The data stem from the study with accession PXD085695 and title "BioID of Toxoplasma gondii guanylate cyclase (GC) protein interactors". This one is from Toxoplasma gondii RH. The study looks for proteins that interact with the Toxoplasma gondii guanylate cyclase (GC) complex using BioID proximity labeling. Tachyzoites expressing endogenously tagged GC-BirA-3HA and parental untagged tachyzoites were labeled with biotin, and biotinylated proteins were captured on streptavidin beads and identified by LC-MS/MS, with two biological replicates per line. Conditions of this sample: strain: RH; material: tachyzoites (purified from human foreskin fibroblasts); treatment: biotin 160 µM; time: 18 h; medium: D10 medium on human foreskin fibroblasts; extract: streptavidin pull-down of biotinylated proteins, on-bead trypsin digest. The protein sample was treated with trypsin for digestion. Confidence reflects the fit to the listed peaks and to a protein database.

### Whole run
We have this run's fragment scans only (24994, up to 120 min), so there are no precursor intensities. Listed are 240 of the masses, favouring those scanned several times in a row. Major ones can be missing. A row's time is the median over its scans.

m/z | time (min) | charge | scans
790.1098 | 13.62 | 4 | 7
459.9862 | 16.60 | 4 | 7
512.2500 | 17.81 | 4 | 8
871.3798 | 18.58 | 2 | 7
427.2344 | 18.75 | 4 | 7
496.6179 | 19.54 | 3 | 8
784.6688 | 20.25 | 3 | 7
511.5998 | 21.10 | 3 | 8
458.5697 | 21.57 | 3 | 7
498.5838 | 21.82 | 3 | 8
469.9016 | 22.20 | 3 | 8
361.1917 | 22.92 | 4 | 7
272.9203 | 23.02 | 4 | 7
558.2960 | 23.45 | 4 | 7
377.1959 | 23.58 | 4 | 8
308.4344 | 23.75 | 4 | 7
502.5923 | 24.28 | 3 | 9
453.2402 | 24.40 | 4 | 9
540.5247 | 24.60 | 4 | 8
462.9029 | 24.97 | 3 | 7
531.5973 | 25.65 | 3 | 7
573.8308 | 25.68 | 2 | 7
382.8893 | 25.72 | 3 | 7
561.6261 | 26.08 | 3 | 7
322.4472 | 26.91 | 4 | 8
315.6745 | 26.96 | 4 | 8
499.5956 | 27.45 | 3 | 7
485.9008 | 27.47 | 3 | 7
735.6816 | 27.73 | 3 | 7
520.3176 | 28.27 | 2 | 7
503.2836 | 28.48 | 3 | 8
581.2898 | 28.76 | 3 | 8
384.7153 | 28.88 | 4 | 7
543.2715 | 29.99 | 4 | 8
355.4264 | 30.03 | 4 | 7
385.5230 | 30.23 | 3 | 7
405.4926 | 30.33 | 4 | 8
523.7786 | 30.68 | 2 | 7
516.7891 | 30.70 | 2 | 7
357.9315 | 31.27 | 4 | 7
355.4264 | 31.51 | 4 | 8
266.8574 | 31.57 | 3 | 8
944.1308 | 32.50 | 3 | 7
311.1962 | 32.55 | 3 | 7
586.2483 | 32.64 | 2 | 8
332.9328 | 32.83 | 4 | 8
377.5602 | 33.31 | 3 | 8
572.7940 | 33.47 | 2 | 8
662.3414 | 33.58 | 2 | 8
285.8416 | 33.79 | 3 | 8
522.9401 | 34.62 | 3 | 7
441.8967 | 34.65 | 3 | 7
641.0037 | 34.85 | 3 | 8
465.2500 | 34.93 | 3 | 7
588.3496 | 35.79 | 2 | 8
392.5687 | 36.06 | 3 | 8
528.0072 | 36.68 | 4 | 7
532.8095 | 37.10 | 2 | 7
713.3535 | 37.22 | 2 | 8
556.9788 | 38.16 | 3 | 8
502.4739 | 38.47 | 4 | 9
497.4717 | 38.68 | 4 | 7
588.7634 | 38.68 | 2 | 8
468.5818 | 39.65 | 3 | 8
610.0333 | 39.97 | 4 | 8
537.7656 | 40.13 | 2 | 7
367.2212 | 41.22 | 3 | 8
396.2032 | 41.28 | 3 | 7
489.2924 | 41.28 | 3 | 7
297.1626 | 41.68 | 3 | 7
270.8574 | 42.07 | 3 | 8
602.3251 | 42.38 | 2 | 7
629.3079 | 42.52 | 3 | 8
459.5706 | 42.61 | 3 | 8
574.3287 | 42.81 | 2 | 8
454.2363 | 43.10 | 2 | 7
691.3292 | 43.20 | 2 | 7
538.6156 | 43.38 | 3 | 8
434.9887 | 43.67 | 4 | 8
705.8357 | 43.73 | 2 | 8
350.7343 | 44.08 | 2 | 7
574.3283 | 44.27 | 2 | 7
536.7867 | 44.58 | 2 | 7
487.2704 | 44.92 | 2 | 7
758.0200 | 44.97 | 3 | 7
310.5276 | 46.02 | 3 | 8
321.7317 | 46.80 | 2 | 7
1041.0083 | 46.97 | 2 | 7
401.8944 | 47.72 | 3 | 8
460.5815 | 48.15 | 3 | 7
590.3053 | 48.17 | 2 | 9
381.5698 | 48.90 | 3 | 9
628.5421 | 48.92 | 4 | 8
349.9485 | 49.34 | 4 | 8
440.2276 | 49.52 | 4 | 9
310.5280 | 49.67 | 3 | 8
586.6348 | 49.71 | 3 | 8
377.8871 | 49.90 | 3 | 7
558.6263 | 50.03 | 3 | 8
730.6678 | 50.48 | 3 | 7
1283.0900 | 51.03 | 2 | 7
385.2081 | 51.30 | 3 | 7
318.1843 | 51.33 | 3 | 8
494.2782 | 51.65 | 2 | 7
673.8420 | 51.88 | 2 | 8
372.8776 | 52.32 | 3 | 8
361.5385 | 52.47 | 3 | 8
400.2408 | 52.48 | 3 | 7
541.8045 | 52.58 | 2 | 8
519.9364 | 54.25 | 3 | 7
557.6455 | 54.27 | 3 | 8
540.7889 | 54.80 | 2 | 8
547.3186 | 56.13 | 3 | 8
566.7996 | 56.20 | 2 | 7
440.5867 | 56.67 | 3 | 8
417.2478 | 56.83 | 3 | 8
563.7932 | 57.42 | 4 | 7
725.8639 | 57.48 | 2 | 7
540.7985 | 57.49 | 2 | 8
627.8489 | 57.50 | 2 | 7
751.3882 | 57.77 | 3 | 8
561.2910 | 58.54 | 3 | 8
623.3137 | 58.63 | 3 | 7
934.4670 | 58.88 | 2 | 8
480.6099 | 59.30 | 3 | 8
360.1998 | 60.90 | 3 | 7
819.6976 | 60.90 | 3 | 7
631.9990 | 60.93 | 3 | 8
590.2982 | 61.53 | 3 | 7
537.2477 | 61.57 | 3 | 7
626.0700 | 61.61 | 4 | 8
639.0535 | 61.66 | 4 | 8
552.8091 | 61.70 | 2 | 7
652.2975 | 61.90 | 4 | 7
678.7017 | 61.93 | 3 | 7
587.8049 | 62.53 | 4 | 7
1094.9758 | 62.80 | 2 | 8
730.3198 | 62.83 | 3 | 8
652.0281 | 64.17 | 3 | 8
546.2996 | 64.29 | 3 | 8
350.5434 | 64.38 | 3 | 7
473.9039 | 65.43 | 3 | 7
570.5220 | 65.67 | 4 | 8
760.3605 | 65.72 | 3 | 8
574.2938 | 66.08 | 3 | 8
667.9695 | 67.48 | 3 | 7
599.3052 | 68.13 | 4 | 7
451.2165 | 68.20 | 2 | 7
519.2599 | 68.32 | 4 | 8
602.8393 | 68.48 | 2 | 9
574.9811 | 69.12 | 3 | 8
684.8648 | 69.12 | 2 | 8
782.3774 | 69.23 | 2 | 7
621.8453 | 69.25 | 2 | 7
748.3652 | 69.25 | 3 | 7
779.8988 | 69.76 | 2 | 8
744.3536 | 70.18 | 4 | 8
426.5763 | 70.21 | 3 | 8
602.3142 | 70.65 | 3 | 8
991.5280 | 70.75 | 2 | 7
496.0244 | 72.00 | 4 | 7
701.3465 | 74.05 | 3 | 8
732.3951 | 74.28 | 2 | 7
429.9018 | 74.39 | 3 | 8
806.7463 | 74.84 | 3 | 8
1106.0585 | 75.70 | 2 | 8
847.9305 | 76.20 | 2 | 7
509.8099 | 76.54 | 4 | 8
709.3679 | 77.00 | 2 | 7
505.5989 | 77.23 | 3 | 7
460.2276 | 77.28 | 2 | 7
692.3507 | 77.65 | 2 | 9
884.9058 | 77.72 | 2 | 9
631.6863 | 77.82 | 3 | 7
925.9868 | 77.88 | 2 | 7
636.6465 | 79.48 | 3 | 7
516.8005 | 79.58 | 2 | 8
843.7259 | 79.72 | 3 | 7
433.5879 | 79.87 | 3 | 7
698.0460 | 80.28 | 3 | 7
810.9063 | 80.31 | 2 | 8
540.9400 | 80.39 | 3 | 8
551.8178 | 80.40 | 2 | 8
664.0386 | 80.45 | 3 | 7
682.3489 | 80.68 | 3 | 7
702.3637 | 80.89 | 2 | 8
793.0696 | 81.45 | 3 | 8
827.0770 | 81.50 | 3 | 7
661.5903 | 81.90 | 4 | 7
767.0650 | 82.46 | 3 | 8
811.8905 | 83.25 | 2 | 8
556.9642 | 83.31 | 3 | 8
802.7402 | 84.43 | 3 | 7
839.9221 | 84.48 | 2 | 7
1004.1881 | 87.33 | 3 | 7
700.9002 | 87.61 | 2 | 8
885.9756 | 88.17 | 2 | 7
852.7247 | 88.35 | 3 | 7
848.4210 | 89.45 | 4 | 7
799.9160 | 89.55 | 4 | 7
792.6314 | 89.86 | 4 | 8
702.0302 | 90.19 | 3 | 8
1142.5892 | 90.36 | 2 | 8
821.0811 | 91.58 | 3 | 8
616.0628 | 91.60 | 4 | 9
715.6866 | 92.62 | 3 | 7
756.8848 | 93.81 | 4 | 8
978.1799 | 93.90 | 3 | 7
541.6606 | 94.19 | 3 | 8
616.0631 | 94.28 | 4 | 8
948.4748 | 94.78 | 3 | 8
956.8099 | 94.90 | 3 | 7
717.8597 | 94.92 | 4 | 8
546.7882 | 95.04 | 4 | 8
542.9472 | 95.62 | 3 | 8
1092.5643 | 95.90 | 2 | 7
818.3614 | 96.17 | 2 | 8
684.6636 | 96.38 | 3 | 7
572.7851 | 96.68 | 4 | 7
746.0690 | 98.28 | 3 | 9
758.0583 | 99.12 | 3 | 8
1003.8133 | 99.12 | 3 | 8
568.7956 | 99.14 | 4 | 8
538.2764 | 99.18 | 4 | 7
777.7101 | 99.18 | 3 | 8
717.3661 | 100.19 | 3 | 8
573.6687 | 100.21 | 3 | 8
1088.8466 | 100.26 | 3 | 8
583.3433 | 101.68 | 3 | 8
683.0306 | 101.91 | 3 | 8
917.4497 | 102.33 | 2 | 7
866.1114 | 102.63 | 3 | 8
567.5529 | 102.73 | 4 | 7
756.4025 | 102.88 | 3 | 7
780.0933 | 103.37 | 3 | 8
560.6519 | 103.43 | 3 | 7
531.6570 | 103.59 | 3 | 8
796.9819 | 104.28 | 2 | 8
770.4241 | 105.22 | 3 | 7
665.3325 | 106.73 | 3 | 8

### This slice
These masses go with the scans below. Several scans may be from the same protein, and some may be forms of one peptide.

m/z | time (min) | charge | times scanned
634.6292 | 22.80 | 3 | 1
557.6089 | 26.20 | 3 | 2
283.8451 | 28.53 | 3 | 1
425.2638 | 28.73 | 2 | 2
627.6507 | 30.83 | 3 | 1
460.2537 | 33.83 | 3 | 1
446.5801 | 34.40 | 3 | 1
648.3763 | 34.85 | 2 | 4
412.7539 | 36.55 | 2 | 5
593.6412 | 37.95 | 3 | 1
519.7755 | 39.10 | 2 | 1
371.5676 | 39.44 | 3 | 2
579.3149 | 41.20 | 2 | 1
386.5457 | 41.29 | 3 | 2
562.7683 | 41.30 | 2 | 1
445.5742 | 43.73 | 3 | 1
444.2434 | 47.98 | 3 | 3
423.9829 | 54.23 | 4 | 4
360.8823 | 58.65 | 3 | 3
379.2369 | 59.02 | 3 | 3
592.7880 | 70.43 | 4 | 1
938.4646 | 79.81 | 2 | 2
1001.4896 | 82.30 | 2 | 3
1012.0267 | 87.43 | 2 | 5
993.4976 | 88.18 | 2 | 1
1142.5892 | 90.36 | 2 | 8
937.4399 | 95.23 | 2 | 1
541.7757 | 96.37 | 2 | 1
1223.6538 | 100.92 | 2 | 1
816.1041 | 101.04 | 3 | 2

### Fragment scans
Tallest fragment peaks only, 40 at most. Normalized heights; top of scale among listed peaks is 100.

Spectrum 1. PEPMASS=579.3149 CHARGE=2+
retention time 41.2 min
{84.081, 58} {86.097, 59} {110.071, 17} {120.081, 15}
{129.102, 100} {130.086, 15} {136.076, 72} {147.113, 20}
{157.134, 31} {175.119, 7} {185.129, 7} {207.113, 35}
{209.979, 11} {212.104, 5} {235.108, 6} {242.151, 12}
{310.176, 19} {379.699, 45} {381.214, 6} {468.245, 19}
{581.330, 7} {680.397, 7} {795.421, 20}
Assignment: AYKDVLSAYK (very strong, 99%)
Protein: 40S ribosomal protein S6 (BN1205_008650, B9PVR5)
Assignments: y1-H2O = 129.102 | Y immonium = 136.076 | L/I immonium = 86.097 | K-NH3 immonium = 84.081 | a2 = 207.113 | y7 = 795.421 | y1 = 147.113 | y4 = 468.245 | y2 = 310.176 | y1-NH3 = 130.086 | y6 = 680.397 | y5 = 581.330 | b2 = 235.108 | y3 = 381.214

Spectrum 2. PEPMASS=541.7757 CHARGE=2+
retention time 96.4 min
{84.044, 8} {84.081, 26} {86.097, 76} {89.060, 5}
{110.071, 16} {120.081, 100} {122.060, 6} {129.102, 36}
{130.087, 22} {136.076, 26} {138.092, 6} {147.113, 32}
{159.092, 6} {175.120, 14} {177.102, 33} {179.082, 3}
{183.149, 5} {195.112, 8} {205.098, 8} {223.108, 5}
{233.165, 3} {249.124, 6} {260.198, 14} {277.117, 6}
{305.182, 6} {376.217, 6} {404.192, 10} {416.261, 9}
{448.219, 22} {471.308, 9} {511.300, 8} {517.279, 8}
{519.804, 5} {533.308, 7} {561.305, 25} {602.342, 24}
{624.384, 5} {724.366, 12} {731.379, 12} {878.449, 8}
Assignment: GFFEWLQR (very strong, 99%)
Protein: NADPH--hemoprotein reductase (BN1205_070320, B9PQP5)
Assignments: F immonium = 120.081 | L/I immonium = 86.097 | a2 = 177.102 | y4 = 602.342 | y1 = 175.120 | y5 = 731.379 | y3 = 416.261 | b2 = 205.098 | E-H2O immonium = 84.044 | y6 = 878.449 | int(FE) = 277.117 | int(FE-CO) = 249.124 | W immonium = 159.092

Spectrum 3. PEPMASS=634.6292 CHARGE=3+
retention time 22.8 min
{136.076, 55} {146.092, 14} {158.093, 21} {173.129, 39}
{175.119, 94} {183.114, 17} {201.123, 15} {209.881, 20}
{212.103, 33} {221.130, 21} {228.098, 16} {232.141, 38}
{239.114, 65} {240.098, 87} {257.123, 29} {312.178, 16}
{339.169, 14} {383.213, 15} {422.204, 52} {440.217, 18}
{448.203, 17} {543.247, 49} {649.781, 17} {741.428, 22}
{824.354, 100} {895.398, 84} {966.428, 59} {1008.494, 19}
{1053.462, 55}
Assignment: QQVTFSSASAAGSHC(cam)AHR (very strong, 99%)
Protein: NADPH--hemoprotein reductase (BN1205_070320, B9PQP5)
Assignments: y7 = 824.354 | y1 = 175.119 | b2-NH3 = 240.098 | y8 = 895.398 | b2-H2O = 239.114 | y9 = 966.428 | y10 = 1053.462 | y4 = 543.247 | int(VT-CO) = 173.129 | b2 = 257.123 | y1-NH3 = 158.093 | b4-NH3 = 440.217 | y8²⁺ = 448.203 | y13²⁺ = 649.781 | int(VT-H2O) = 183.114 | y2 = 312.178 | int(VT) = 201.123 | y3 = 383.213 | b3-NH3 = 339.169

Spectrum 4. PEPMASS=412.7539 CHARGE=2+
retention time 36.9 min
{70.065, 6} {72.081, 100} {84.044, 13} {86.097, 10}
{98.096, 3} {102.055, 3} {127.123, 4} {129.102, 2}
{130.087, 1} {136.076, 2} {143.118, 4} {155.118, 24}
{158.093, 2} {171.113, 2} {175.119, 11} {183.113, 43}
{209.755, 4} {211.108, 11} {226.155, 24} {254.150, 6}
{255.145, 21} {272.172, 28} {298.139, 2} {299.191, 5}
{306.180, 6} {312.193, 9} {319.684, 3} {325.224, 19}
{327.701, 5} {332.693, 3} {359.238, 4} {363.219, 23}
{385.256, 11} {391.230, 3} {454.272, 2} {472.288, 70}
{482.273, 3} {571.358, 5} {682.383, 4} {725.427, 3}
Assignment: KPEVVPR (strong, 85%)
Protein: Rad17 cell cycle checkpoint protein (BN1205_046160, B9QFP6)
Assignments: V immonium = 72.081 | y2 = 272.172 | b2 = 226.155 | y2-NH3 = 255.145 | E-H2O immonium = 84.044 | y1 = 175.119 | P immonium = 70.065 | E immonium = 102.055 | b4 = 454.272 | y1-NH3 = 158.093

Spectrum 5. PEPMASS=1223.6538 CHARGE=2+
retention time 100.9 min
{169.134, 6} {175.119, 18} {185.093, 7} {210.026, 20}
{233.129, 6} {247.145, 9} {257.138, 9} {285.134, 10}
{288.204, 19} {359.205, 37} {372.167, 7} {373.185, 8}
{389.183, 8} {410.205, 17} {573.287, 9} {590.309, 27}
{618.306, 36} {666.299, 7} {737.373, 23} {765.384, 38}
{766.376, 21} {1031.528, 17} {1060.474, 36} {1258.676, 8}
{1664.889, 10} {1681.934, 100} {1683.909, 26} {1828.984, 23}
Assignment: FVYAHFPINVNISGNGTVVEIR (strong, 90%)
Protein: 60S ribosomal protein L9, putative (BN1205_032480, B9PT01)
Assignments: y16 = 1681.934 | b6 = 765.384 | b5 = 618.306 | a5 = 590.309 | y17 = 1828.984 | a6 = 737.373 | y2 = 288.204 | y1 = 175.119 | b3 = 410.205 | y10 = 1031.528 | int(HF) = 285.134 | y16-NH3 = 1664.889 | int(HF-CO) = 257.138 | b2 = 247.145 | y12 = 1258.676 | int(YAH) = 372.167

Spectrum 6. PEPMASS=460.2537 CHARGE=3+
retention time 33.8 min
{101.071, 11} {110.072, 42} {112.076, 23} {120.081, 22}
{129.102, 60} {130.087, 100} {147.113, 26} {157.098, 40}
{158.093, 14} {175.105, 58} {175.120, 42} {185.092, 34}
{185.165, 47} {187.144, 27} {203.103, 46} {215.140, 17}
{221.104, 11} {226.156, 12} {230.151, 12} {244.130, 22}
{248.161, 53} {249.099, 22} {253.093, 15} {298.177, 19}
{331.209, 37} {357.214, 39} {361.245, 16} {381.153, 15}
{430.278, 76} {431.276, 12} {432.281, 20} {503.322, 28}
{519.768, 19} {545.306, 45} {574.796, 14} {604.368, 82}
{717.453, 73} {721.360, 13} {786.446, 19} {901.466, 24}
Assignment: IVQHDQIDVGVR (very strong, 99%)
Protein: Importin-beta N-terminal domain-containing protein (TGRH88_043310, A0A7J6JYZ1)
Assignments: y4 = 430.278 | a2 = 185.165 | y5 = 545.306 | H immonium = 110.072 | y1 = 175.120 | y3 = 331.209 | y8 = 901.466 | y9²⁺ = 519.768 | y7 = 786.446 | int(QHD) = 381.153 | y10-H2O²⁺ = 574.796 | y1-NH3 = 158.093 | b6 = 721.360 | Q immonium = 101.071

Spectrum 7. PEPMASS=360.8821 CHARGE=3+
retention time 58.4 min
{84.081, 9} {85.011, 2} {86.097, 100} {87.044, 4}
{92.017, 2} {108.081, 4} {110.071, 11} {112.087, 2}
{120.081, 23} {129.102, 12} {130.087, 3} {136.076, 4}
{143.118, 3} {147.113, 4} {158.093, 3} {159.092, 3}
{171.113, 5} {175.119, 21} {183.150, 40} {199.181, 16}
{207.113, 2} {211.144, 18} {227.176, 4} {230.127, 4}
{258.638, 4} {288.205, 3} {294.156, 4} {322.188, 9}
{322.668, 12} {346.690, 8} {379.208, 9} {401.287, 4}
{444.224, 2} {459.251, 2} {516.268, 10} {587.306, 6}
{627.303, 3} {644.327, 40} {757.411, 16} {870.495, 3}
Assignment: LPLLGAGHFR (very strong, 99%)
Protein: Putative transmembrane protein (BN1205_051660, B9QH40)
Assignments: L/I immonium = 86.097 | y6 = 644.327 | a2 = 183.150 | F immonium = 120.081 | y1 = 175.119 | b2 = 211.144 | y7 = 757.411 | int(LL-CO) = 199.181 | y6²⁺ = 322.668 | H immonium = 110.071 | y4 = 516.268 | y7²⁺ = 379.208 | y2 = 322.188 | y5 = 587.306 | int(LG) = 171.113 | y4²⁺ = 258.638 | int(LL) = 227.176 | y5²⁺ = 294.156 | y3²⁺ = 230.127 | int(LG-CO) = 143.118 | y1-NH3 = 158.093 | y8 = 870.495 | y6-NH3 = 627.303 | R-NH3 immonium = 112.087 | y3 = 459.251

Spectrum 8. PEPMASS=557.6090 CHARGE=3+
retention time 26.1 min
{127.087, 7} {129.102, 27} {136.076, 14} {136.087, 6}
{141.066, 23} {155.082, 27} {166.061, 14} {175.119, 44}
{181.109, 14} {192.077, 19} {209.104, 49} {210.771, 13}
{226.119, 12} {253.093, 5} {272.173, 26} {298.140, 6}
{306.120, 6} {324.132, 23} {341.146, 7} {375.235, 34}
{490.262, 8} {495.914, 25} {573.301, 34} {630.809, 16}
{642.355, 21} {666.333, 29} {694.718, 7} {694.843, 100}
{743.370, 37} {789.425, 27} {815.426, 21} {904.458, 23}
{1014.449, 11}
Assignment: GGAPGADSSRPVEDVTR (very strong, 99%)
Protein: tRNA binding domain-containing protein (TGVEG_223140, V4Z3K0)
Assignments: y13²⁺ = 694.843 | y1 = 175.119 | y14²⁺ = 743.370 | y10²⁺ = 573.301 | y3 = 375.235 | y12²⁺ = 666.333 | int(PG) = 155.082 | y14³⁺ = 495.914 | y7 = 815.426 | y11²⁺ = 630.809 | int(GAP) = 226.119 | y4 = 490.262 | int(PGAD) = 341.146 | int(PG-CO) = 127.087

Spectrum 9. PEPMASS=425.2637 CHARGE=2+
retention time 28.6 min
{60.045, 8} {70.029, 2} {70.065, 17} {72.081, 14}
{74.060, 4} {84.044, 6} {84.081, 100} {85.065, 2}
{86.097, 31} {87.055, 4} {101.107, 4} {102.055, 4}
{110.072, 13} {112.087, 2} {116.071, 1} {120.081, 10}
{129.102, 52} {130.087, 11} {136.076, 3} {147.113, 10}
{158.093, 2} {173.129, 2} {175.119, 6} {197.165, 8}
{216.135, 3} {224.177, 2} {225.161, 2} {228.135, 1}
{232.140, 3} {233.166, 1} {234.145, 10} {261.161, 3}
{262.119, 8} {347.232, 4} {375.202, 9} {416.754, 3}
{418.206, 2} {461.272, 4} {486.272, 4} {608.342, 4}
Assignment: KLFNLSK (very strong, 99%)
Protein: 40S ribosomal protein S6 (BN1205_008650, B9PVR5)
Assignments: K-NH3 immonium = 84.081 | y1-H2O = 129.102 | L/I immonium = 86.097 | y1-NH3 = 130.087 | y2 = 234.145 | y1 = 147.113 | F immonium = 120.081 | int(LFN) = 375.202 | S immonium = 60.045 | a1 = 101.107 | y5 = 608.342 | y3 = 347.232 | b4-NH3 = 486.272 | N immonium = 87.055 | y4 = 461.272 | y2-H2O = 216.135 | precursor-NH3²⁺ = 416.754 | b2-NH3 = 225.161 | b2-H2O = 224.177

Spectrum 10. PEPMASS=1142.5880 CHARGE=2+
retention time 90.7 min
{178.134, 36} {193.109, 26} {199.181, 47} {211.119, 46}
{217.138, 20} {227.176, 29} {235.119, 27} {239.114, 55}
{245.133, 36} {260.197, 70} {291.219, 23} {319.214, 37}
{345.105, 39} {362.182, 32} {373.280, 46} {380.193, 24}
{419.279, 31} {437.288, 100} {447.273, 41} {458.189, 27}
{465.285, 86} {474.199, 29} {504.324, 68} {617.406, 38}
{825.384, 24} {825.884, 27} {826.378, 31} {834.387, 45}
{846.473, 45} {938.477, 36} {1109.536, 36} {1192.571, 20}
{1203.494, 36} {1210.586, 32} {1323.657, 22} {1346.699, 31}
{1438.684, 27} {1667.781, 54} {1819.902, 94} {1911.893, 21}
Assignment: unidentified

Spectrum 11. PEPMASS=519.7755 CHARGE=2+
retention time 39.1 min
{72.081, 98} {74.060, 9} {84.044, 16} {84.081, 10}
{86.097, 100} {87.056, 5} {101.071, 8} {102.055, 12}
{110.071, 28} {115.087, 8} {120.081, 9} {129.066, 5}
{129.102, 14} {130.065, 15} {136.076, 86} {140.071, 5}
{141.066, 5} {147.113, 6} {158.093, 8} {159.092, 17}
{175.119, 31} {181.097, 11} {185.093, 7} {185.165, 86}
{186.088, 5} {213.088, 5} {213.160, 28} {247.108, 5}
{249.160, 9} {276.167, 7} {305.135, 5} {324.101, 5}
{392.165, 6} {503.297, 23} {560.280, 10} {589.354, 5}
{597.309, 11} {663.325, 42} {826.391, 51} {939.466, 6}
Assignment: VLYC(cam)NLTR (very strong, 99%)
Protein: tRNA binding domain-containing protein (TGVEG_223140, V4Z3K0)
Assignments: L/I immonium = 86.097 | V immonium = 72.081 | a2 = 185.165 | Y immonium = 136.076 | y6 = 826.391 | y5 = 663.325 | y1 = 175.119 | b2 = 213.160 | y4 = 503.297 | T immonium = 74.060 | y1-NH3 = 158.093 | y2 = 276.167 | y7 = 939.466 | int(YC(cam)) = 324.101 | N immonium = 87.056

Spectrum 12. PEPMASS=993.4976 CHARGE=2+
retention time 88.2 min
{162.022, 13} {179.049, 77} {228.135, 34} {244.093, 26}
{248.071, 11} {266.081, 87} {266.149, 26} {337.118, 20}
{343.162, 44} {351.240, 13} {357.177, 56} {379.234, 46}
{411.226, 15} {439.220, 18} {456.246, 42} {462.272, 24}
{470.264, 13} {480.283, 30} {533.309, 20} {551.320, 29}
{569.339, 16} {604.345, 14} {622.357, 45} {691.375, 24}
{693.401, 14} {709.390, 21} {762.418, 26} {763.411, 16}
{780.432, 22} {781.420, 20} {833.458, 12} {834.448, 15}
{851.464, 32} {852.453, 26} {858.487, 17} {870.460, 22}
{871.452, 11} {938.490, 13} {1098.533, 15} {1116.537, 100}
Assignment: LNEVLTEAPPALTAASAASC(cam) (strong, 90%)
Protein: Importin-beta N-terminal domain-containing protein (TGRH88_043310, A0A7J6JYZ1)
Assignments: y12 = 1116.537 | y2 = 266.081 | y1 = 179.049 | b3 = 357.177 | int(PPAL) = 379.234 | int(NEV) = 343.162 | b4 = 456.246 | b2 = 228.135 | int(PPALT) = 480.283 | b5-H2O = 551.320 | b8-H2O = 852.453 | int(APP) = 266.149 | int(NE) = 244.093 | b8 = 870.460 | y3 = 337.118 | b4-NH3 = 439.220 | y12-H2O = 1098.533 | y2-H2O = 248.071

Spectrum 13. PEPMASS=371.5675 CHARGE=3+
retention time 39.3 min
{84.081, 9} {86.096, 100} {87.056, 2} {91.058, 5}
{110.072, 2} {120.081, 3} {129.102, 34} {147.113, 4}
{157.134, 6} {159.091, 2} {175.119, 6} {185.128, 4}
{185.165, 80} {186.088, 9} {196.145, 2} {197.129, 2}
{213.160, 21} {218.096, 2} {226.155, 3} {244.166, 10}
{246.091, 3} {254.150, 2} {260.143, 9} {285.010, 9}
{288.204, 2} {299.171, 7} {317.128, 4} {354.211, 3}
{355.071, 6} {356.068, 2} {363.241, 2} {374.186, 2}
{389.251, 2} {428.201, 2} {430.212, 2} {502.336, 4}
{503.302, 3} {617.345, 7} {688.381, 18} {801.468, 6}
Assignment: VIVLANMKPK (very strong, 99%)
Protein: tRNA binding domain-containing protein (TGVEG_223140, V4Z3K0)
Assignments: L/I immonium = 86.096 | a2 = 185.165 | y1-H2O = 129.102 | b2 = 213.160 | y6 = 688.381 | y2 = 244.166 | int(AN) = 186.088 | int(MK) = 260.143 | K-NH3 immonium = 84.081 | y5 = 617.345 | int(LAN) = 299.171 | int(LA-CO) = 157.134 | y7 = 801.468 | int(ANM) = 317.128 | int(LA) = 185.128 | y1 = 147.113 | y2-H2O = 226.155 | y4 = 503.302 | int(NM) = 246.091 | N immonium = 87.056 | int(LANM) = 430.212 | int(NM-CO) = 218.096 | int(NMK) = 374.186

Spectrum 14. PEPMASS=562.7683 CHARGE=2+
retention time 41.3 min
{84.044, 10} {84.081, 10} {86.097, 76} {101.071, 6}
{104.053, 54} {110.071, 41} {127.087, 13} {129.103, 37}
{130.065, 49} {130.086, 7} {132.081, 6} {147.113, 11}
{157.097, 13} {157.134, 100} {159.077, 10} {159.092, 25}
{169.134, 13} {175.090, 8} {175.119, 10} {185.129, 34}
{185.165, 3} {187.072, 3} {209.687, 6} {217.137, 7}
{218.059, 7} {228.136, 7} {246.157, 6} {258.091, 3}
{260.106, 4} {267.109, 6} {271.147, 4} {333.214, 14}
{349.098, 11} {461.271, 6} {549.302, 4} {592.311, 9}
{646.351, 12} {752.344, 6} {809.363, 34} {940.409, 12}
Assignment: ALMGC(cam)MQSVK (very strong, 99%)
Protein: Eukaryotic translation initiation factor 3 subunit M (BN1205_006590, B9PQ71)
Assignments: a2 = 157.134 | L/I immonium = 86.097 | M immonium = 104.053 | y1-H2O = 129.103 | b2 = 185.129 | y7 = 809.363 | y3 = 333.214 | y8 = 940.409 | int(MGC(cam)) = 349.098 | y1 = 147.113 | K-NH3 immonium = 84.081 | Q-NH3 immonium = 84.044 | y5 = 592.311 | int(GC(cam)) = 218.059 | y1-NH3 = 130.086 | y6 = 752.344 | y4 = 461.271 | Q immonium = 101.071 | int(MQ) = 260.106

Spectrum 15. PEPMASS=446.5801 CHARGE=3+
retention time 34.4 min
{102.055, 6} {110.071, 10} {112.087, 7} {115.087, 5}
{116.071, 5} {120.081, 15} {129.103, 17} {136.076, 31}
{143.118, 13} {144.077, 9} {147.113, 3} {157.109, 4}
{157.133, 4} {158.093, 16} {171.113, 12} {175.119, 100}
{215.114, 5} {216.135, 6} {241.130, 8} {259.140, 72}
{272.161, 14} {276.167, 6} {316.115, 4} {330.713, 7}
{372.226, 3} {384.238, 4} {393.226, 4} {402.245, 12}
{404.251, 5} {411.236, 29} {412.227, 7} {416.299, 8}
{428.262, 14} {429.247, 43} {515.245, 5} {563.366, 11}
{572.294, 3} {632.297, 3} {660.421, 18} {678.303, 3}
Assignment: KADEAYPFLKR (very strong, 99%)
Protein: Eukaryotic translation initiation factor 3 subunit M (BN1205_006590, B9PQ71)
Assignments: y1 = 175.119 | Y immonium = 136.076 | y5 = 660.421 | y1-NH3 = 158.093 | F immonium = 120.081 | y4 = 563.366 | y3 = 416.299 | y5²⁺ = 330.713 | R-NH3 immonium = 112.087 | E immonium = 102.055 | b5 = 515.245 | y1-H2O = 157.109 | int(ADE) = 316.115 | b6 = 678.303

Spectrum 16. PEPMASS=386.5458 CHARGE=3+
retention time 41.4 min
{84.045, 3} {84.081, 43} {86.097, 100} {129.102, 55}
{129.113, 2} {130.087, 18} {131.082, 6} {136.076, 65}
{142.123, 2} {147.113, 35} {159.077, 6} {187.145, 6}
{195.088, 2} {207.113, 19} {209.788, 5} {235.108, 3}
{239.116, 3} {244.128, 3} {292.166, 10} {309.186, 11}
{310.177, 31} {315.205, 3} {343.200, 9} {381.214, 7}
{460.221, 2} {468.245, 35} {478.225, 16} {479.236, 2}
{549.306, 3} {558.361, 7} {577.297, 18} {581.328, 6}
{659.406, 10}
The same neutral mass as scan 1, at another charge and at about the same time. Shared peaks include scan 1's b2, y1, y2, y3, y4 and y5.
Assignment: AYKDVLSAYK (very strong, 99%)
Protein: 40S ribosomal protein S6 (BN1205_008650, B9PVR5)
Assignments: L/I immonium = 86.097 | Y immonium = 136.076 | y1-H2O = 129.102 | K-NH3 immonium = 84.081 | y4 = 468.245 | y1 = 147.113 | y2 = 310.177 | a2 = 207.113 | b5 = 577.297 | y1-NH3 = 130.087 | b4 = 478.225 | y2-H2O = 292.166 | int(KDV) = 343.200 | y3 = 381.214 | int(SA-CO) = 131.082 | y5 = 581.328 | int(SA) = 159.077 | int(KD) = 244.128 | a5 = 549.306 | b2 = 235.108 | b4-H2O = 460.221

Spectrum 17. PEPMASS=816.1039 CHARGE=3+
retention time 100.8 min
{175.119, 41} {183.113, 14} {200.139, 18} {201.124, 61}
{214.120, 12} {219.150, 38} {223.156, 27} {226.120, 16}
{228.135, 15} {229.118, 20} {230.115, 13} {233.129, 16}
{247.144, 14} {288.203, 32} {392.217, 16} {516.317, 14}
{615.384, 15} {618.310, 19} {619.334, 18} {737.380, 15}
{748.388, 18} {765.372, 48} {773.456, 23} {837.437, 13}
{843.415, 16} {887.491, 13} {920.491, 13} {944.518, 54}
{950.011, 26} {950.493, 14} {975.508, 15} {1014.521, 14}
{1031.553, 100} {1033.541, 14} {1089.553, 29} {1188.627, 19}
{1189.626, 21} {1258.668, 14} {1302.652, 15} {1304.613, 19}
Same neutral mass as scan 5, at another charge and at about the same time. The peaks in common include that scan's b2, b5, b6, y1, y2 and y12.
Assignment: FVYAHFPINVNISGNGTVVEIR (very strong, 99%)
Protein: 60S ribosomal protein L9, putative (BN1205_032480, B9PT01)
Assignments: y10 = 1031.553 | int(IS) = 201.124 | y9 = 944.518 | b6 = 765.372 | y1 = 175.119 | a2 = 219.150 | y2 = 288.203 | b9 = 1089.553 | y7 = 773.456 | b10 iso1 = 1189.626 | int(VE) = 229.118 | b5 = 618.310 | b10 = 1188.627 | int(IN-CO) = 200.139 | int(IN) = 228.135 | b8 = 975.508 | y5 = 615.384 | b11 = 1302.652 | a6 = 737.380 | y12 = 1258.668 | int(IS-H2O) = 183.113 | y4 = 516.317 | y10-NH3 = 1014.521 | b2 = 247.144 | b15²⁺ = 837.437 | y8 = 887.491 | int(NV) = 214.120

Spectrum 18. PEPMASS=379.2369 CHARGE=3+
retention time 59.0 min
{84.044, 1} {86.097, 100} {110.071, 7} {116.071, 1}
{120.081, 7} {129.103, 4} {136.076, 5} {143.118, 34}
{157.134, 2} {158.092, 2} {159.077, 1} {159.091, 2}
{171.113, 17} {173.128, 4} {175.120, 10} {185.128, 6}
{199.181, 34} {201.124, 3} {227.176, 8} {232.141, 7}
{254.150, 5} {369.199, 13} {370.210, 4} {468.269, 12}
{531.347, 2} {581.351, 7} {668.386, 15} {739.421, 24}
Assignment: LLAVASLVHGR (very strong, 99%)
Protein: Eukaryotic translation initiation factor 3 subunit M (BN1205_006590, B9PQ71)
Assignments: L/I immonium = 86.097 | int(AV-CO) = 143.118 | a2 = 199.181 | y7 = 739.421 | int(AV) = 171.113 | y6 = 668.386 | y3 = 369.199 | y4 = 468.269 | y1 = 175.120 | b2 = 227.176 | y5 = 581.351 | H immonium = 110.071 | y2 = 232.141 | int(LA) = 185.128 | y7²⁺ = 370.210 | int(SL-CO) = 173.128 | int(SL) = 201.124 | y1-NH3 = 158.092 | int(LA-CO) = 157.134 | int(AS) = 159.077

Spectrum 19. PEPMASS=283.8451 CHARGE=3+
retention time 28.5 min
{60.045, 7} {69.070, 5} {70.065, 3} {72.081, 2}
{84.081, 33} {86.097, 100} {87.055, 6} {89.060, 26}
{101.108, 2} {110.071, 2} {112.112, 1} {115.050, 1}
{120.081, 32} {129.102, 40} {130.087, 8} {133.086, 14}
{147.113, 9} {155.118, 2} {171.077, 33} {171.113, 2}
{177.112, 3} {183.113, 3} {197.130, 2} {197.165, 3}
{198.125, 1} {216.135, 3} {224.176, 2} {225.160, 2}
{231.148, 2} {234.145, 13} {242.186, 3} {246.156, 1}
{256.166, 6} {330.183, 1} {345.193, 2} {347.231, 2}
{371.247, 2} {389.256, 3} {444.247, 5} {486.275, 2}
The same neutral mass as scan 9, at another charge and at about the same time. Recurring here: scan 9's y1, y2 and y3.
Assignment: KLFNLSK (very strong, 99%)
Protein: 40S ribosomal protein S6 (BN1205_008650, B9PVR5)
Assignments: L/I immonium = 86.097 | y1-H2O = 129.102 | K-NH3 immonium = 84.081 | F immonium = 120.081 | y2 = 234.145 | y1 = 147.113 | y1-NH3 = 130.087 | S immonium = 60.045 | N immonium = 87.055 | y4-NH3 = 444.247 | b2 = 242.186 | y2-H2O = 216.135 | b3 = 389.256 | a1 = 101.108 | b2-H2O = 224.176 | b2-NH3 = 225.160 | y3 = 347.231 | b4-NH3 = 486.275 | b3-H2O = 371.247

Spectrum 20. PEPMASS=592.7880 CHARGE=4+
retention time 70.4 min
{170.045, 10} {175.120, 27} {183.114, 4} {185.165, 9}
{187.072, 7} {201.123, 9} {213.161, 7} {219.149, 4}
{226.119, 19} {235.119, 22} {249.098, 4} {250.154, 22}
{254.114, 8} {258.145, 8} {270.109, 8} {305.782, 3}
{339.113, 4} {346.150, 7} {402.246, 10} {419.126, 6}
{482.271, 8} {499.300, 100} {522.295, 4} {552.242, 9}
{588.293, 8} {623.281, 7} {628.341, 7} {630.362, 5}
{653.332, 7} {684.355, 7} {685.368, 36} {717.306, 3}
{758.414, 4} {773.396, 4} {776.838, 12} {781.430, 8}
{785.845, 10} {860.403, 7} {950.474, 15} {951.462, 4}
Assignment: HPEADKLFC(cam)EEVDIGEPQVR (strong, 90%)
Protein: tRNA binding domain-containing protein (TGVEG_223140, V4Z3K0)
Assignments: y4 = 499.300 | y6 = 685.368 | y1 = 175.120 | y4²⁺ = 250.154 | b2 = 235.119 | int(PQ) = 226.119 | b13-H2O²⁺ = 776.838 | y3 = 402.246 | b13²⁺ = 785.845 | y4-NH3 = 482.271 | y7-NH3 = 781.430 | b3-H2O = 346.150 | int(AD) = 187.072 | y5 = 628.341 | int(C(cam)EE) = 419.126 | b7-H2O = 773.396

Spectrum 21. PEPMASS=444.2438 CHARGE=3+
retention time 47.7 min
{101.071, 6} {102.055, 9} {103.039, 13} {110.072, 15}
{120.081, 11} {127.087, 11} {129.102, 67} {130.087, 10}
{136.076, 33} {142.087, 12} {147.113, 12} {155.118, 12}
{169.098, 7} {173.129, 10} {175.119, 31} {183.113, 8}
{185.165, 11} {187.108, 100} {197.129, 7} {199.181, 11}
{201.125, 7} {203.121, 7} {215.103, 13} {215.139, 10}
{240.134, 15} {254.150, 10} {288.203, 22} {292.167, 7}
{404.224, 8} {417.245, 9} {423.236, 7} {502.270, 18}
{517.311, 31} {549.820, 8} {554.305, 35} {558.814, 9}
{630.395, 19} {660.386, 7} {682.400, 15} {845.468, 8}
Assignment: DVLSAYKHELR (very strong, 99%)
Protein: 40S ribosomal protein S6 (BN1205_008650, B9PVR5)
Assignments: a2 = 187.108 | y4 = 554.305 | Y immonium = 136.076 | y1 = 175.119 | y2 = 288.203 | y8²⁺ = 502.270 | y5 = 682.400 | H immonium = 110.072 | b2 = 215.103 | int(LS-CO) = 173.129 | E immonium = 102.055 | y3 = 417.245 | y9²⁺ = 558.814 | int(LS-H2O) = 183.113 | y6 = 845.468 | int(LS) = 201.125 | y6²⁺ = 423.236 | int(YK) = 292.167

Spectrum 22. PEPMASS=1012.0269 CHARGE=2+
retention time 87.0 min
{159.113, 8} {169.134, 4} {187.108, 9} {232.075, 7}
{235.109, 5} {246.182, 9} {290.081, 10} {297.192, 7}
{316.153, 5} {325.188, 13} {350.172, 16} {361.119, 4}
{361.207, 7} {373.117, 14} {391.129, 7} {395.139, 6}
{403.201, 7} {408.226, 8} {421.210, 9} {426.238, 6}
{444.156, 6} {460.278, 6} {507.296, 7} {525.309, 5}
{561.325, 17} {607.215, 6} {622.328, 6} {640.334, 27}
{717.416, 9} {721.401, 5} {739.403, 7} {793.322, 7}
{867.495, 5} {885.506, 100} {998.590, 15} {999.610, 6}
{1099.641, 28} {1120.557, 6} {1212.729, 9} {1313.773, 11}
Assignment: SVYAC(cam)ETITIPAGVTVDVK (very strong, 99%)
Protein: 60S ribosomal protein L9, putative (BN1205_032480, B9PT01)
Assignments: y9 = 885.506 | y11 = 1099.641 | y5 = 561.325 | b3 = 350.172 | y10 = 998.590 | int(C(cam)ET-H2O) = 373.117 | int(PAGV) = 325.188 | y13 = 1313.773 | int(C(cam)E) = 290.081 | y12 = 1212.729 | b4 = 421.210 | y2 = 246.182 | b2 = 187.108 | y7 = 717.416 | a2 = 159.113 | int(C(cam)ET) = 391.129 | int(AC(cam)) = 232.075 | y3 = 361.207 | b7-H2O = 793.322 | b4-H2O = 403.201 | int(YAC(cam)) = 395.139 | y4 = 460.278 | int(PAGVT) = 426.238 | int(TVD) = 316.153 | y9-H2O = 867.495 | int(YA) = 235.109 | int(AC(cam)E) = 361.119

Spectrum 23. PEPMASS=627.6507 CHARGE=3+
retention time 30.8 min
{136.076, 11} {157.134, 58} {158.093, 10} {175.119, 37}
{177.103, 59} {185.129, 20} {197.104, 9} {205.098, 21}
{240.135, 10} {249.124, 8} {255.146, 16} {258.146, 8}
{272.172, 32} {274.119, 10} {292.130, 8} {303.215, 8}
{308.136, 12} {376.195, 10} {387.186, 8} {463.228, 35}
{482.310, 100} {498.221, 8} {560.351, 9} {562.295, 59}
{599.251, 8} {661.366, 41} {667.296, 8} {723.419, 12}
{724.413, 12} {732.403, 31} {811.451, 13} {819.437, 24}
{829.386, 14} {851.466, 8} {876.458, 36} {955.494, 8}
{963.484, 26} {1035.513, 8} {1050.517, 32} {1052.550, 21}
Assignment: ALEEKEEPGSSNQPLPR (very strong, 99%)
Protein: Uncharacterized protein (BN1205_018450, A0A0F7V577)
Assignments: y4 = 482.310 | a2 = 157.134 | y1 = 175.119 | y2 = 272.172 | y10 = 1052.550 | b2 = 185.129 | y2-NH3 = 255.146 | y7 = 811.451 | y6 = 724.413 | y1-NH3 = 158.093 | int(EK-H2O) = 240.135 | y9 = 955.494 | int(EK) = 258.146 | int(EEK) = 387.186

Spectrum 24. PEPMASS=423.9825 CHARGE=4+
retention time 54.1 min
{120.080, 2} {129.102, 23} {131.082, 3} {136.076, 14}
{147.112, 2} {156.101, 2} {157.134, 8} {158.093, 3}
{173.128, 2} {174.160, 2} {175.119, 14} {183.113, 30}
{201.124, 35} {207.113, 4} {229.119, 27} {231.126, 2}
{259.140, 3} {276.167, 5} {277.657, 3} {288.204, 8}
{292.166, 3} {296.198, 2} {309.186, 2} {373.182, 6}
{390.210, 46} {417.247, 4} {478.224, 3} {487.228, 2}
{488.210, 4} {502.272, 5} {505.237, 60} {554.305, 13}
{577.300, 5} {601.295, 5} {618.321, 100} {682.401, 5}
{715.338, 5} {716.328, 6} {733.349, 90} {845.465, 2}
Against scan 21, this peptide measures about 362.19 Da heavier. Shared peaks include that scan's y1, y2, y3, y4, y5, y6 and y8²⁺. Moved by the same mass: scan 21's b2 to 577.300 (b5 here).
Assignment: AYKDVLSAYKHELR (strong, 90%)
Protein: 40S ribosomal protein S6 (BN1205_008650, B9PVR5)
Assignments: y1 = 175.119 | Y immonium = 136.076 | y4 = 554.305 | y2 = 288.204 | y5 = 682.401 | y8²⁺ = 502.272 | b5 = 577.300 | a2 = 207.113 | y3 = 417.247 | y1-NH3 = 158.093 | y4²⁺ = 277.657 | y6 = 845.465

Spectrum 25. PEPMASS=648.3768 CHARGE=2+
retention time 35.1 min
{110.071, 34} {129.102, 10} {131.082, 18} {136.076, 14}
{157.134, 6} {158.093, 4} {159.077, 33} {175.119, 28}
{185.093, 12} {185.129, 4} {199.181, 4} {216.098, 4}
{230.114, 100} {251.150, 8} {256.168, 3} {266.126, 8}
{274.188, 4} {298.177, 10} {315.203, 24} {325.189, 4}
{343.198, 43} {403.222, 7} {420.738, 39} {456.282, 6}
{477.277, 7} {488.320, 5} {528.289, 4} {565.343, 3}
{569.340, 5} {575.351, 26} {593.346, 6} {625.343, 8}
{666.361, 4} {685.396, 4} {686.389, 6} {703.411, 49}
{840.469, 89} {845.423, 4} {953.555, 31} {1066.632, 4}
Assignment: SAALIHQSTLVR (very strong, 99%)
Protein: 60S ribosomal protein L9, putative (BN1205_032480, B9PT01)
Assignments: b3 = 230.114 | y7 = 840.469 | y6 = 703.411 | b4 = 343.198 | y7²⁺ = 420.738 | H immonium = 110.071 | b2 = 159.077 | y8 = 953.555 | y1 = 175.119 | y5 = 575.351 | a4 = 315.203 | a2 = 131.082 | int(HQ) = 266.126 | int(IH) = 251.150 | y8²⁺ = 477.277 | int(AL-CO) = 157.134 | b6 = 593.346 | y6-NH3 = 686.389 | b5 = 456.282 | y10²⁺ = 569.340 | y4 = 488.320 | y6-H2O = 685.396 | b4-H2O = 325.189 | int(QS) = 216.098 | y9 = 1066.632 | int(AL) = 185.129 | y2 = 274.188 | y1-NH3 = 158.093 | int(AAL) = 256.168 | a6 = 565.343

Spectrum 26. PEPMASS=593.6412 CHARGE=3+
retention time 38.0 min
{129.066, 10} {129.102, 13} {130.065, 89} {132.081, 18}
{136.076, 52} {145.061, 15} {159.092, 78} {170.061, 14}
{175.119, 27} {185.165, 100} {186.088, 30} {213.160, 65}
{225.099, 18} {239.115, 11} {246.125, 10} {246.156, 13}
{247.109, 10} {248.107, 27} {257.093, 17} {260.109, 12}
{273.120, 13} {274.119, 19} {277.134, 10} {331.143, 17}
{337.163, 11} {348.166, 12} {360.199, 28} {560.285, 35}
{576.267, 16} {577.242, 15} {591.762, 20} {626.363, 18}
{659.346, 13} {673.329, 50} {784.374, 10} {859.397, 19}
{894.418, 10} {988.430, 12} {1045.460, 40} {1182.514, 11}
Assignment: VLVLATHGEGEPTDNAR (very strong, 99%)
Protein: NADPH--hemoprotein reductase (BN1205_070320, B9PQP5)
Assignments: a2 = 185.165 | b2 = 213.160 | y6 = 673.329 | y10 = 1045.460 | int(NA) = 186.088 | y3 = 360.199 | y1 = 175.119 | y11²⁺ = 591.762 | y8 = 859.397 | y5 = 576.267 | y2 = 246.156 | y9 = 988.430 | y11 = 1182.514 | int(TH) = 239.115 | y6²⁺ = 337.163

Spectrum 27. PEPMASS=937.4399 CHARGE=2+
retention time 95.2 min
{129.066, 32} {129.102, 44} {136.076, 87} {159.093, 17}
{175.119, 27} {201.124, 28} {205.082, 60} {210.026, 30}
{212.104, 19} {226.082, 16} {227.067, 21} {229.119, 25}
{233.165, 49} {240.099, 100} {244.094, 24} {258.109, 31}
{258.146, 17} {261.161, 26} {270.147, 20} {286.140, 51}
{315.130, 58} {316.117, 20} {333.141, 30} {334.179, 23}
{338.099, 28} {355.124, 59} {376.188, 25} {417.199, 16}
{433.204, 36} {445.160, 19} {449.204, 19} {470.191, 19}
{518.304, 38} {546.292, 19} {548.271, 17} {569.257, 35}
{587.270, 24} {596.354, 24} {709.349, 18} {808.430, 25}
Assignment: FLDGIYVSETSTVEQDA (very strong, 99%)
Protein: 60S ribosomal protein L9, putative (BN1205_032480, B9PT01)
Assignments: Y immonium = 136.076 | y2 = 205.082 | y3-H2O = 315.130 | int(LDG) = 286.140 | a2 = 233.165 | b4 = 433.204 | y3 = 333.141 | b2 = 261.161 | b3 = 376.188 | b7 = 808.430 | int(GIY) = 334.179 | y3-NH3 = 316.117 | b5 = 546.292 | int(DGIY) = 449.204 | y4-NH3 = 445.160 | b6 = 709.349 | int(VSET) = 417.199

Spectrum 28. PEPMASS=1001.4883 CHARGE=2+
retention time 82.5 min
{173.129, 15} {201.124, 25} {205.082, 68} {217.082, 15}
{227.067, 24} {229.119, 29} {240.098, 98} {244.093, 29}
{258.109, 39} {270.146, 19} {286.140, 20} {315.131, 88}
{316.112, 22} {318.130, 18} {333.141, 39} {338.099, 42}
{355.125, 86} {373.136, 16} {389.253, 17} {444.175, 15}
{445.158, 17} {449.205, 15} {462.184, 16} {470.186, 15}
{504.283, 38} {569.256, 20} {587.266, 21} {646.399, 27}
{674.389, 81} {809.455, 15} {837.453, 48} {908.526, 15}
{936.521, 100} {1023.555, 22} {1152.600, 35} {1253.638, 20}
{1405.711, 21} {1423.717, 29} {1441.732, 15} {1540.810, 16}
Against scan 27, the neutral mass is about 128.10 Da heavier. Recurring here: scan 27's y2 and y3. Shifted by that mass: scan 27's b2 to 389.253 (b3 here), b3 to 504.283 (b4 here), b5 to 674.389 (b6 here), b6 to 837.453 (b7 here), b7 to 936.521 (b8 here).
Assignment: KFLDGIYVSETSTVEQDA (very strong, 99%)
Protein: 60S ribosomal protein L9, putative (BN1205_032480, B9PT01)
Assignments: b8 = 936.521 | int(EQ-H2O) = 240.098 | y3-H2O = 315.131 | int(EQD-H2O) = 355.125 | b6 = 674.389 | y2 = 205.082 | b7 = 837.453 | y3 = 333.141 | int(EQ) = 258.109 | b4 = 504.283 | b10 = 1152.600 | int(QD) = 244.093 | int(LD) = 229.119 | b13-H2O = 1423.717 | int(TV) = 201.124 | b9 = 1023.555 | y3-NH3 = 316.112 | b11 = 1253.638 | int(LDG) = 286.140 | int(SET) = 318.130 | y4-NH3 = 445.158 | b3 = 389.253 | y4 = 462.184 | int(EQD) = 373.136 | int(DGIY) = 449.205 | int(SE) = 217.082 | int(TV-CO) = 173.129 | a8 = 908.526 | a7 = 809.455 | b13 = 1441.732 | y4-H2O = 444.175

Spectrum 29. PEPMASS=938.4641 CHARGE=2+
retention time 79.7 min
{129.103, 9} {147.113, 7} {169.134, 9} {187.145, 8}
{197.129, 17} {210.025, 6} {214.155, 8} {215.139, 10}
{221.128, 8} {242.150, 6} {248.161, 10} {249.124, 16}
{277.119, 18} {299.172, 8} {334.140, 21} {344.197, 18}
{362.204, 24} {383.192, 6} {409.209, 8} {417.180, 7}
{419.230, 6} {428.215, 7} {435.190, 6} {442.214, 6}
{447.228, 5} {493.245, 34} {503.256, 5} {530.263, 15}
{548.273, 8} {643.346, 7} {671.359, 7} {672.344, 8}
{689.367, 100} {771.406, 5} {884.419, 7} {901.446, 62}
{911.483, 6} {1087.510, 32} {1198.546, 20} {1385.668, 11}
Assignment: LTFEGLQGEPDPVMNTK (very strong, 99%)
Protein: tRNA binding domain-containing protein (TGVEG_223140, V4Z3K0)
Assignments: y6 = 689.367 | y8 = 901.446 | y4 = 493.245 | y10 = 1087.510 | b3 = 362.204 | int(FEG) = 334.140 | y11-NH3 = 1198.546 | int(FE) = 277.119 | b3-H2O = 344.197 | b2-H2O = 197.129 | int(TF) = 249.124 | b5-H2O = 530.263 | y13 = 1385.668 | b2 = 215.139 | y2 = 248.161 | y1-H2O = 129.103 | y6-NH3 = 672.344 | int(GLQ) = 299.172 | int(LQ-CO) = 214.155 | int(PDPV) = 409.209 | b5 = 548.273 | int(TF-CO) = 221.128 | a2 = 187.145 | y6-H2O = 671.359 | b6-H2O = 643.346 | y1 = 147.113 | int(EGLQ) = 428.215 | y8-NH3 = 884.419 | int(TFEG) = 435.190 | int(PVMN) = 442.214 | int(LQ) = 242.150 | b7-H2O = 771.406 | int(FEGL) = 447.228

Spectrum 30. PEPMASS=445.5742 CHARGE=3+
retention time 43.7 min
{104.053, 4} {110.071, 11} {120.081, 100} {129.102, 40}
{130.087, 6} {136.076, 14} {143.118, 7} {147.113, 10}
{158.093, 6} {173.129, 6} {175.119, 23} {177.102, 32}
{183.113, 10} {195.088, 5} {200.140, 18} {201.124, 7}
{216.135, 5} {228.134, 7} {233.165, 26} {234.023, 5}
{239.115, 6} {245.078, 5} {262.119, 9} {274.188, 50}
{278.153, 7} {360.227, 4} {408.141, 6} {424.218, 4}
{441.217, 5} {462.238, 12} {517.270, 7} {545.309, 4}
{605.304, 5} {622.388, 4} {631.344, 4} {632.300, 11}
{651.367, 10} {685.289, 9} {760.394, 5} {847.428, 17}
Assignment: LFNLSKDQDVR (very strong, 99%)
Protein: 40S ribosomal protein S6 (BN1205_008650, B9PVR5)
Assignments: F immonium = 120.081 | y2 = 274.188 | a2 = 233.165 | y1 = 175.119 | int(NL-CO) = 200.140 | y7 = 847.428 | int(FNLS) = 462.238 | y5 = 632.300 | int(LS-H2O) = 183.113 | int(FN) = 262.119 | y4 = 517.270 | int(LS) = 201.124 | int(NL) = 228.134 | int(LS-CO) = 173.129 | y1-NH3 = 158.093 | y6 = 760.394 | int(SK) = 216.135 | y7²⁺ = 424.218

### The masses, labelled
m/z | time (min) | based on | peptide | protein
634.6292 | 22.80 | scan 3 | QQVTFSSASAAGSHC(cam)AHR | NADPH--hemoprotein reductase (B9PQP5)
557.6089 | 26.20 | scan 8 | GGAPGADSSRPVEDVTR | tRNA binding domain-containing protein (V4Z3K0)
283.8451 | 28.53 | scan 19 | KLFNLSK | 40S ribosomal protein S6 (B9PVR5)
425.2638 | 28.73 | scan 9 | KLFNLSK | 40S ribosomal protein S6 (B9PVR5)
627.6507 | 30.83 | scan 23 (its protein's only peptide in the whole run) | ALEEKEEPGSSNQPLPR | Uncharacterized protein (A0A0F7V577) (rests on one peptide)
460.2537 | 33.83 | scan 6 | IVQHDQIDVGVR | Importin-beta N-terminal domain-containing protein (A0A7J6JYZ1)
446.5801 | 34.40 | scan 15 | KADEAYPFLKR | Eukaryotic translation initiation factor 3 subunit M (B9PQ71)
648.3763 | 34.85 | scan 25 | SAALIHQSTLVR | 60S ribosomal protein L9, putative (B9PT01)
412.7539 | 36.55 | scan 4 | KPEVVPR | Rad17 cell cycle checkpoint protein (B9QFP6)
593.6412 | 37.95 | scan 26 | VLVLATHGEGEPTDNAR | NADPH--hemoprotein reductase (B9PQP5)
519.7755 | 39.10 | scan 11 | VLYC(cam)NLTR | tRNA binding domain-containing protein (V4Z3K0)
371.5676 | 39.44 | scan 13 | VIVLANMKPK | tRNA binding domain-containing protein (V4Z3K0)
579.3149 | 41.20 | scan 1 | AYKDVLSAYK | 40S ribosomal protein S6 (B9PVR5)
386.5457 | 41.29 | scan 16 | AYKDVLSAYK | 40S ribosomal protein S6 (B9PVR5)
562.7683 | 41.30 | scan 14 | ALMGC(cam)MQSVK | Eukaryotic translation initiation factor 3 subunit M (B9PQ71)
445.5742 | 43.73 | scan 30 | LFNLSKDQDVR | 40S ribosomal protein S6 (B9PVR5)
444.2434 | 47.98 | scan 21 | DVLSAYKHELR | 40S ribosomal protein S6 (B9PVR5)
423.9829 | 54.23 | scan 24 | AYKDVLSAYKHELR | 40S ribosomal protein S6 (B9PVR5)
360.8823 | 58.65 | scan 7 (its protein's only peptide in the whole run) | LPLLGAGHFR | Putative transmembrane protein (B9QH40) (rests on one peptide)
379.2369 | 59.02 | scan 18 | LLAVASLVHGR | Eukaryotic translation initiation factor 3 subunit M (B9PQ71)
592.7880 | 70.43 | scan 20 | HPEADKLFC(cam)EEVDIGEPQVR | tRNA binding domain-containing protein (V4Z3K0)
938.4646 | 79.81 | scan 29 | LTFEGLQGEPDPVMNTK | tRNA binding domain-containing protein (V4Z3K0)
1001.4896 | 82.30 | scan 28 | KFLDGIYVSETSTVEQDA | 60S ribosomal protein L9, putative (B9PT01)
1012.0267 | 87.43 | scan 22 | SVYAC(cam)ETITIPAGVTVDVK | 60S ribosomal protein L9, putative (B9PT01)
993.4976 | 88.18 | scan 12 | LNEVLTEAPPALTAASAASC(cam) | Importin-beta N-terminal domain-containing protein (A0A7J6JYZ1)
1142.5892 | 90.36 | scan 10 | unassigned | -
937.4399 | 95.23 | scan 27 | FLDGIYVSETSTVEQDA | 60S ribosomal protein L9, putative (B9PT01)
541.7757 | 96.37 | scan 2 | GFFEWLQR | NADPH--hemoprotein reductase (B9PQP5)
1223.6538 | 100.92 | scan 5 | FVYAHFPINVNISGNGTVVEIR | 60S ribosomal protein L9, putative (B9PT01)
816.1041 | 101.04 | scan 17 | FVYAHFPINVNISGNGTVVEIR | 60S ribosomal protein L9, putative (B9PT01)

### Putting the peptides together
- Scans 1, 9, 16, 19, 21, 24 and 30: 5 peptides of 40S ribosomal protein S6 (BN1205_008650, B9PVR5). These scans cover residues 143-154 and 205-218 of its 256 residues.
- Scans 2, 3 and 26: 3 peptides of NADPH--hemoprotein reductase (BN1205_070320, B9PQP5). These scans cover residues 133-157 and 440-457 of its 949 residues.
- Scans 5, 17, 22, 25, 27 and 28: 5 peptides of 60S ribosomal protein L9, putative (BN1205_032480, B9PT01). These scans cover residues 3-21, 93-114, 156-167 and 173-190 of its 190 residues.
- Scans 6 and 12: 2 peptides of Importin-beta N-terminal domain-containing protein (TGRH88_043310, A0A7J6JYZ1). These scans cover residues 49-60 and 1076-1095 of its 1095 residues.
- Scans 8, 11, 13, 20 and 29: 5 peptides of tRNA binding domain-containing protein (TGVEG_223140, V4Z3K0). These scans cover residues 177-184, 295-311, 325-344, 364-373 and 410-426 of its 472 residues.
- Scans 14, 15 and 18: 3 peptides of Eukaryotic translation initiation factor 3 subunit M (BN1205_006590, B9PQ71). These scans cover residues 224-234, 334-344 and 419-428 of its 463 residues.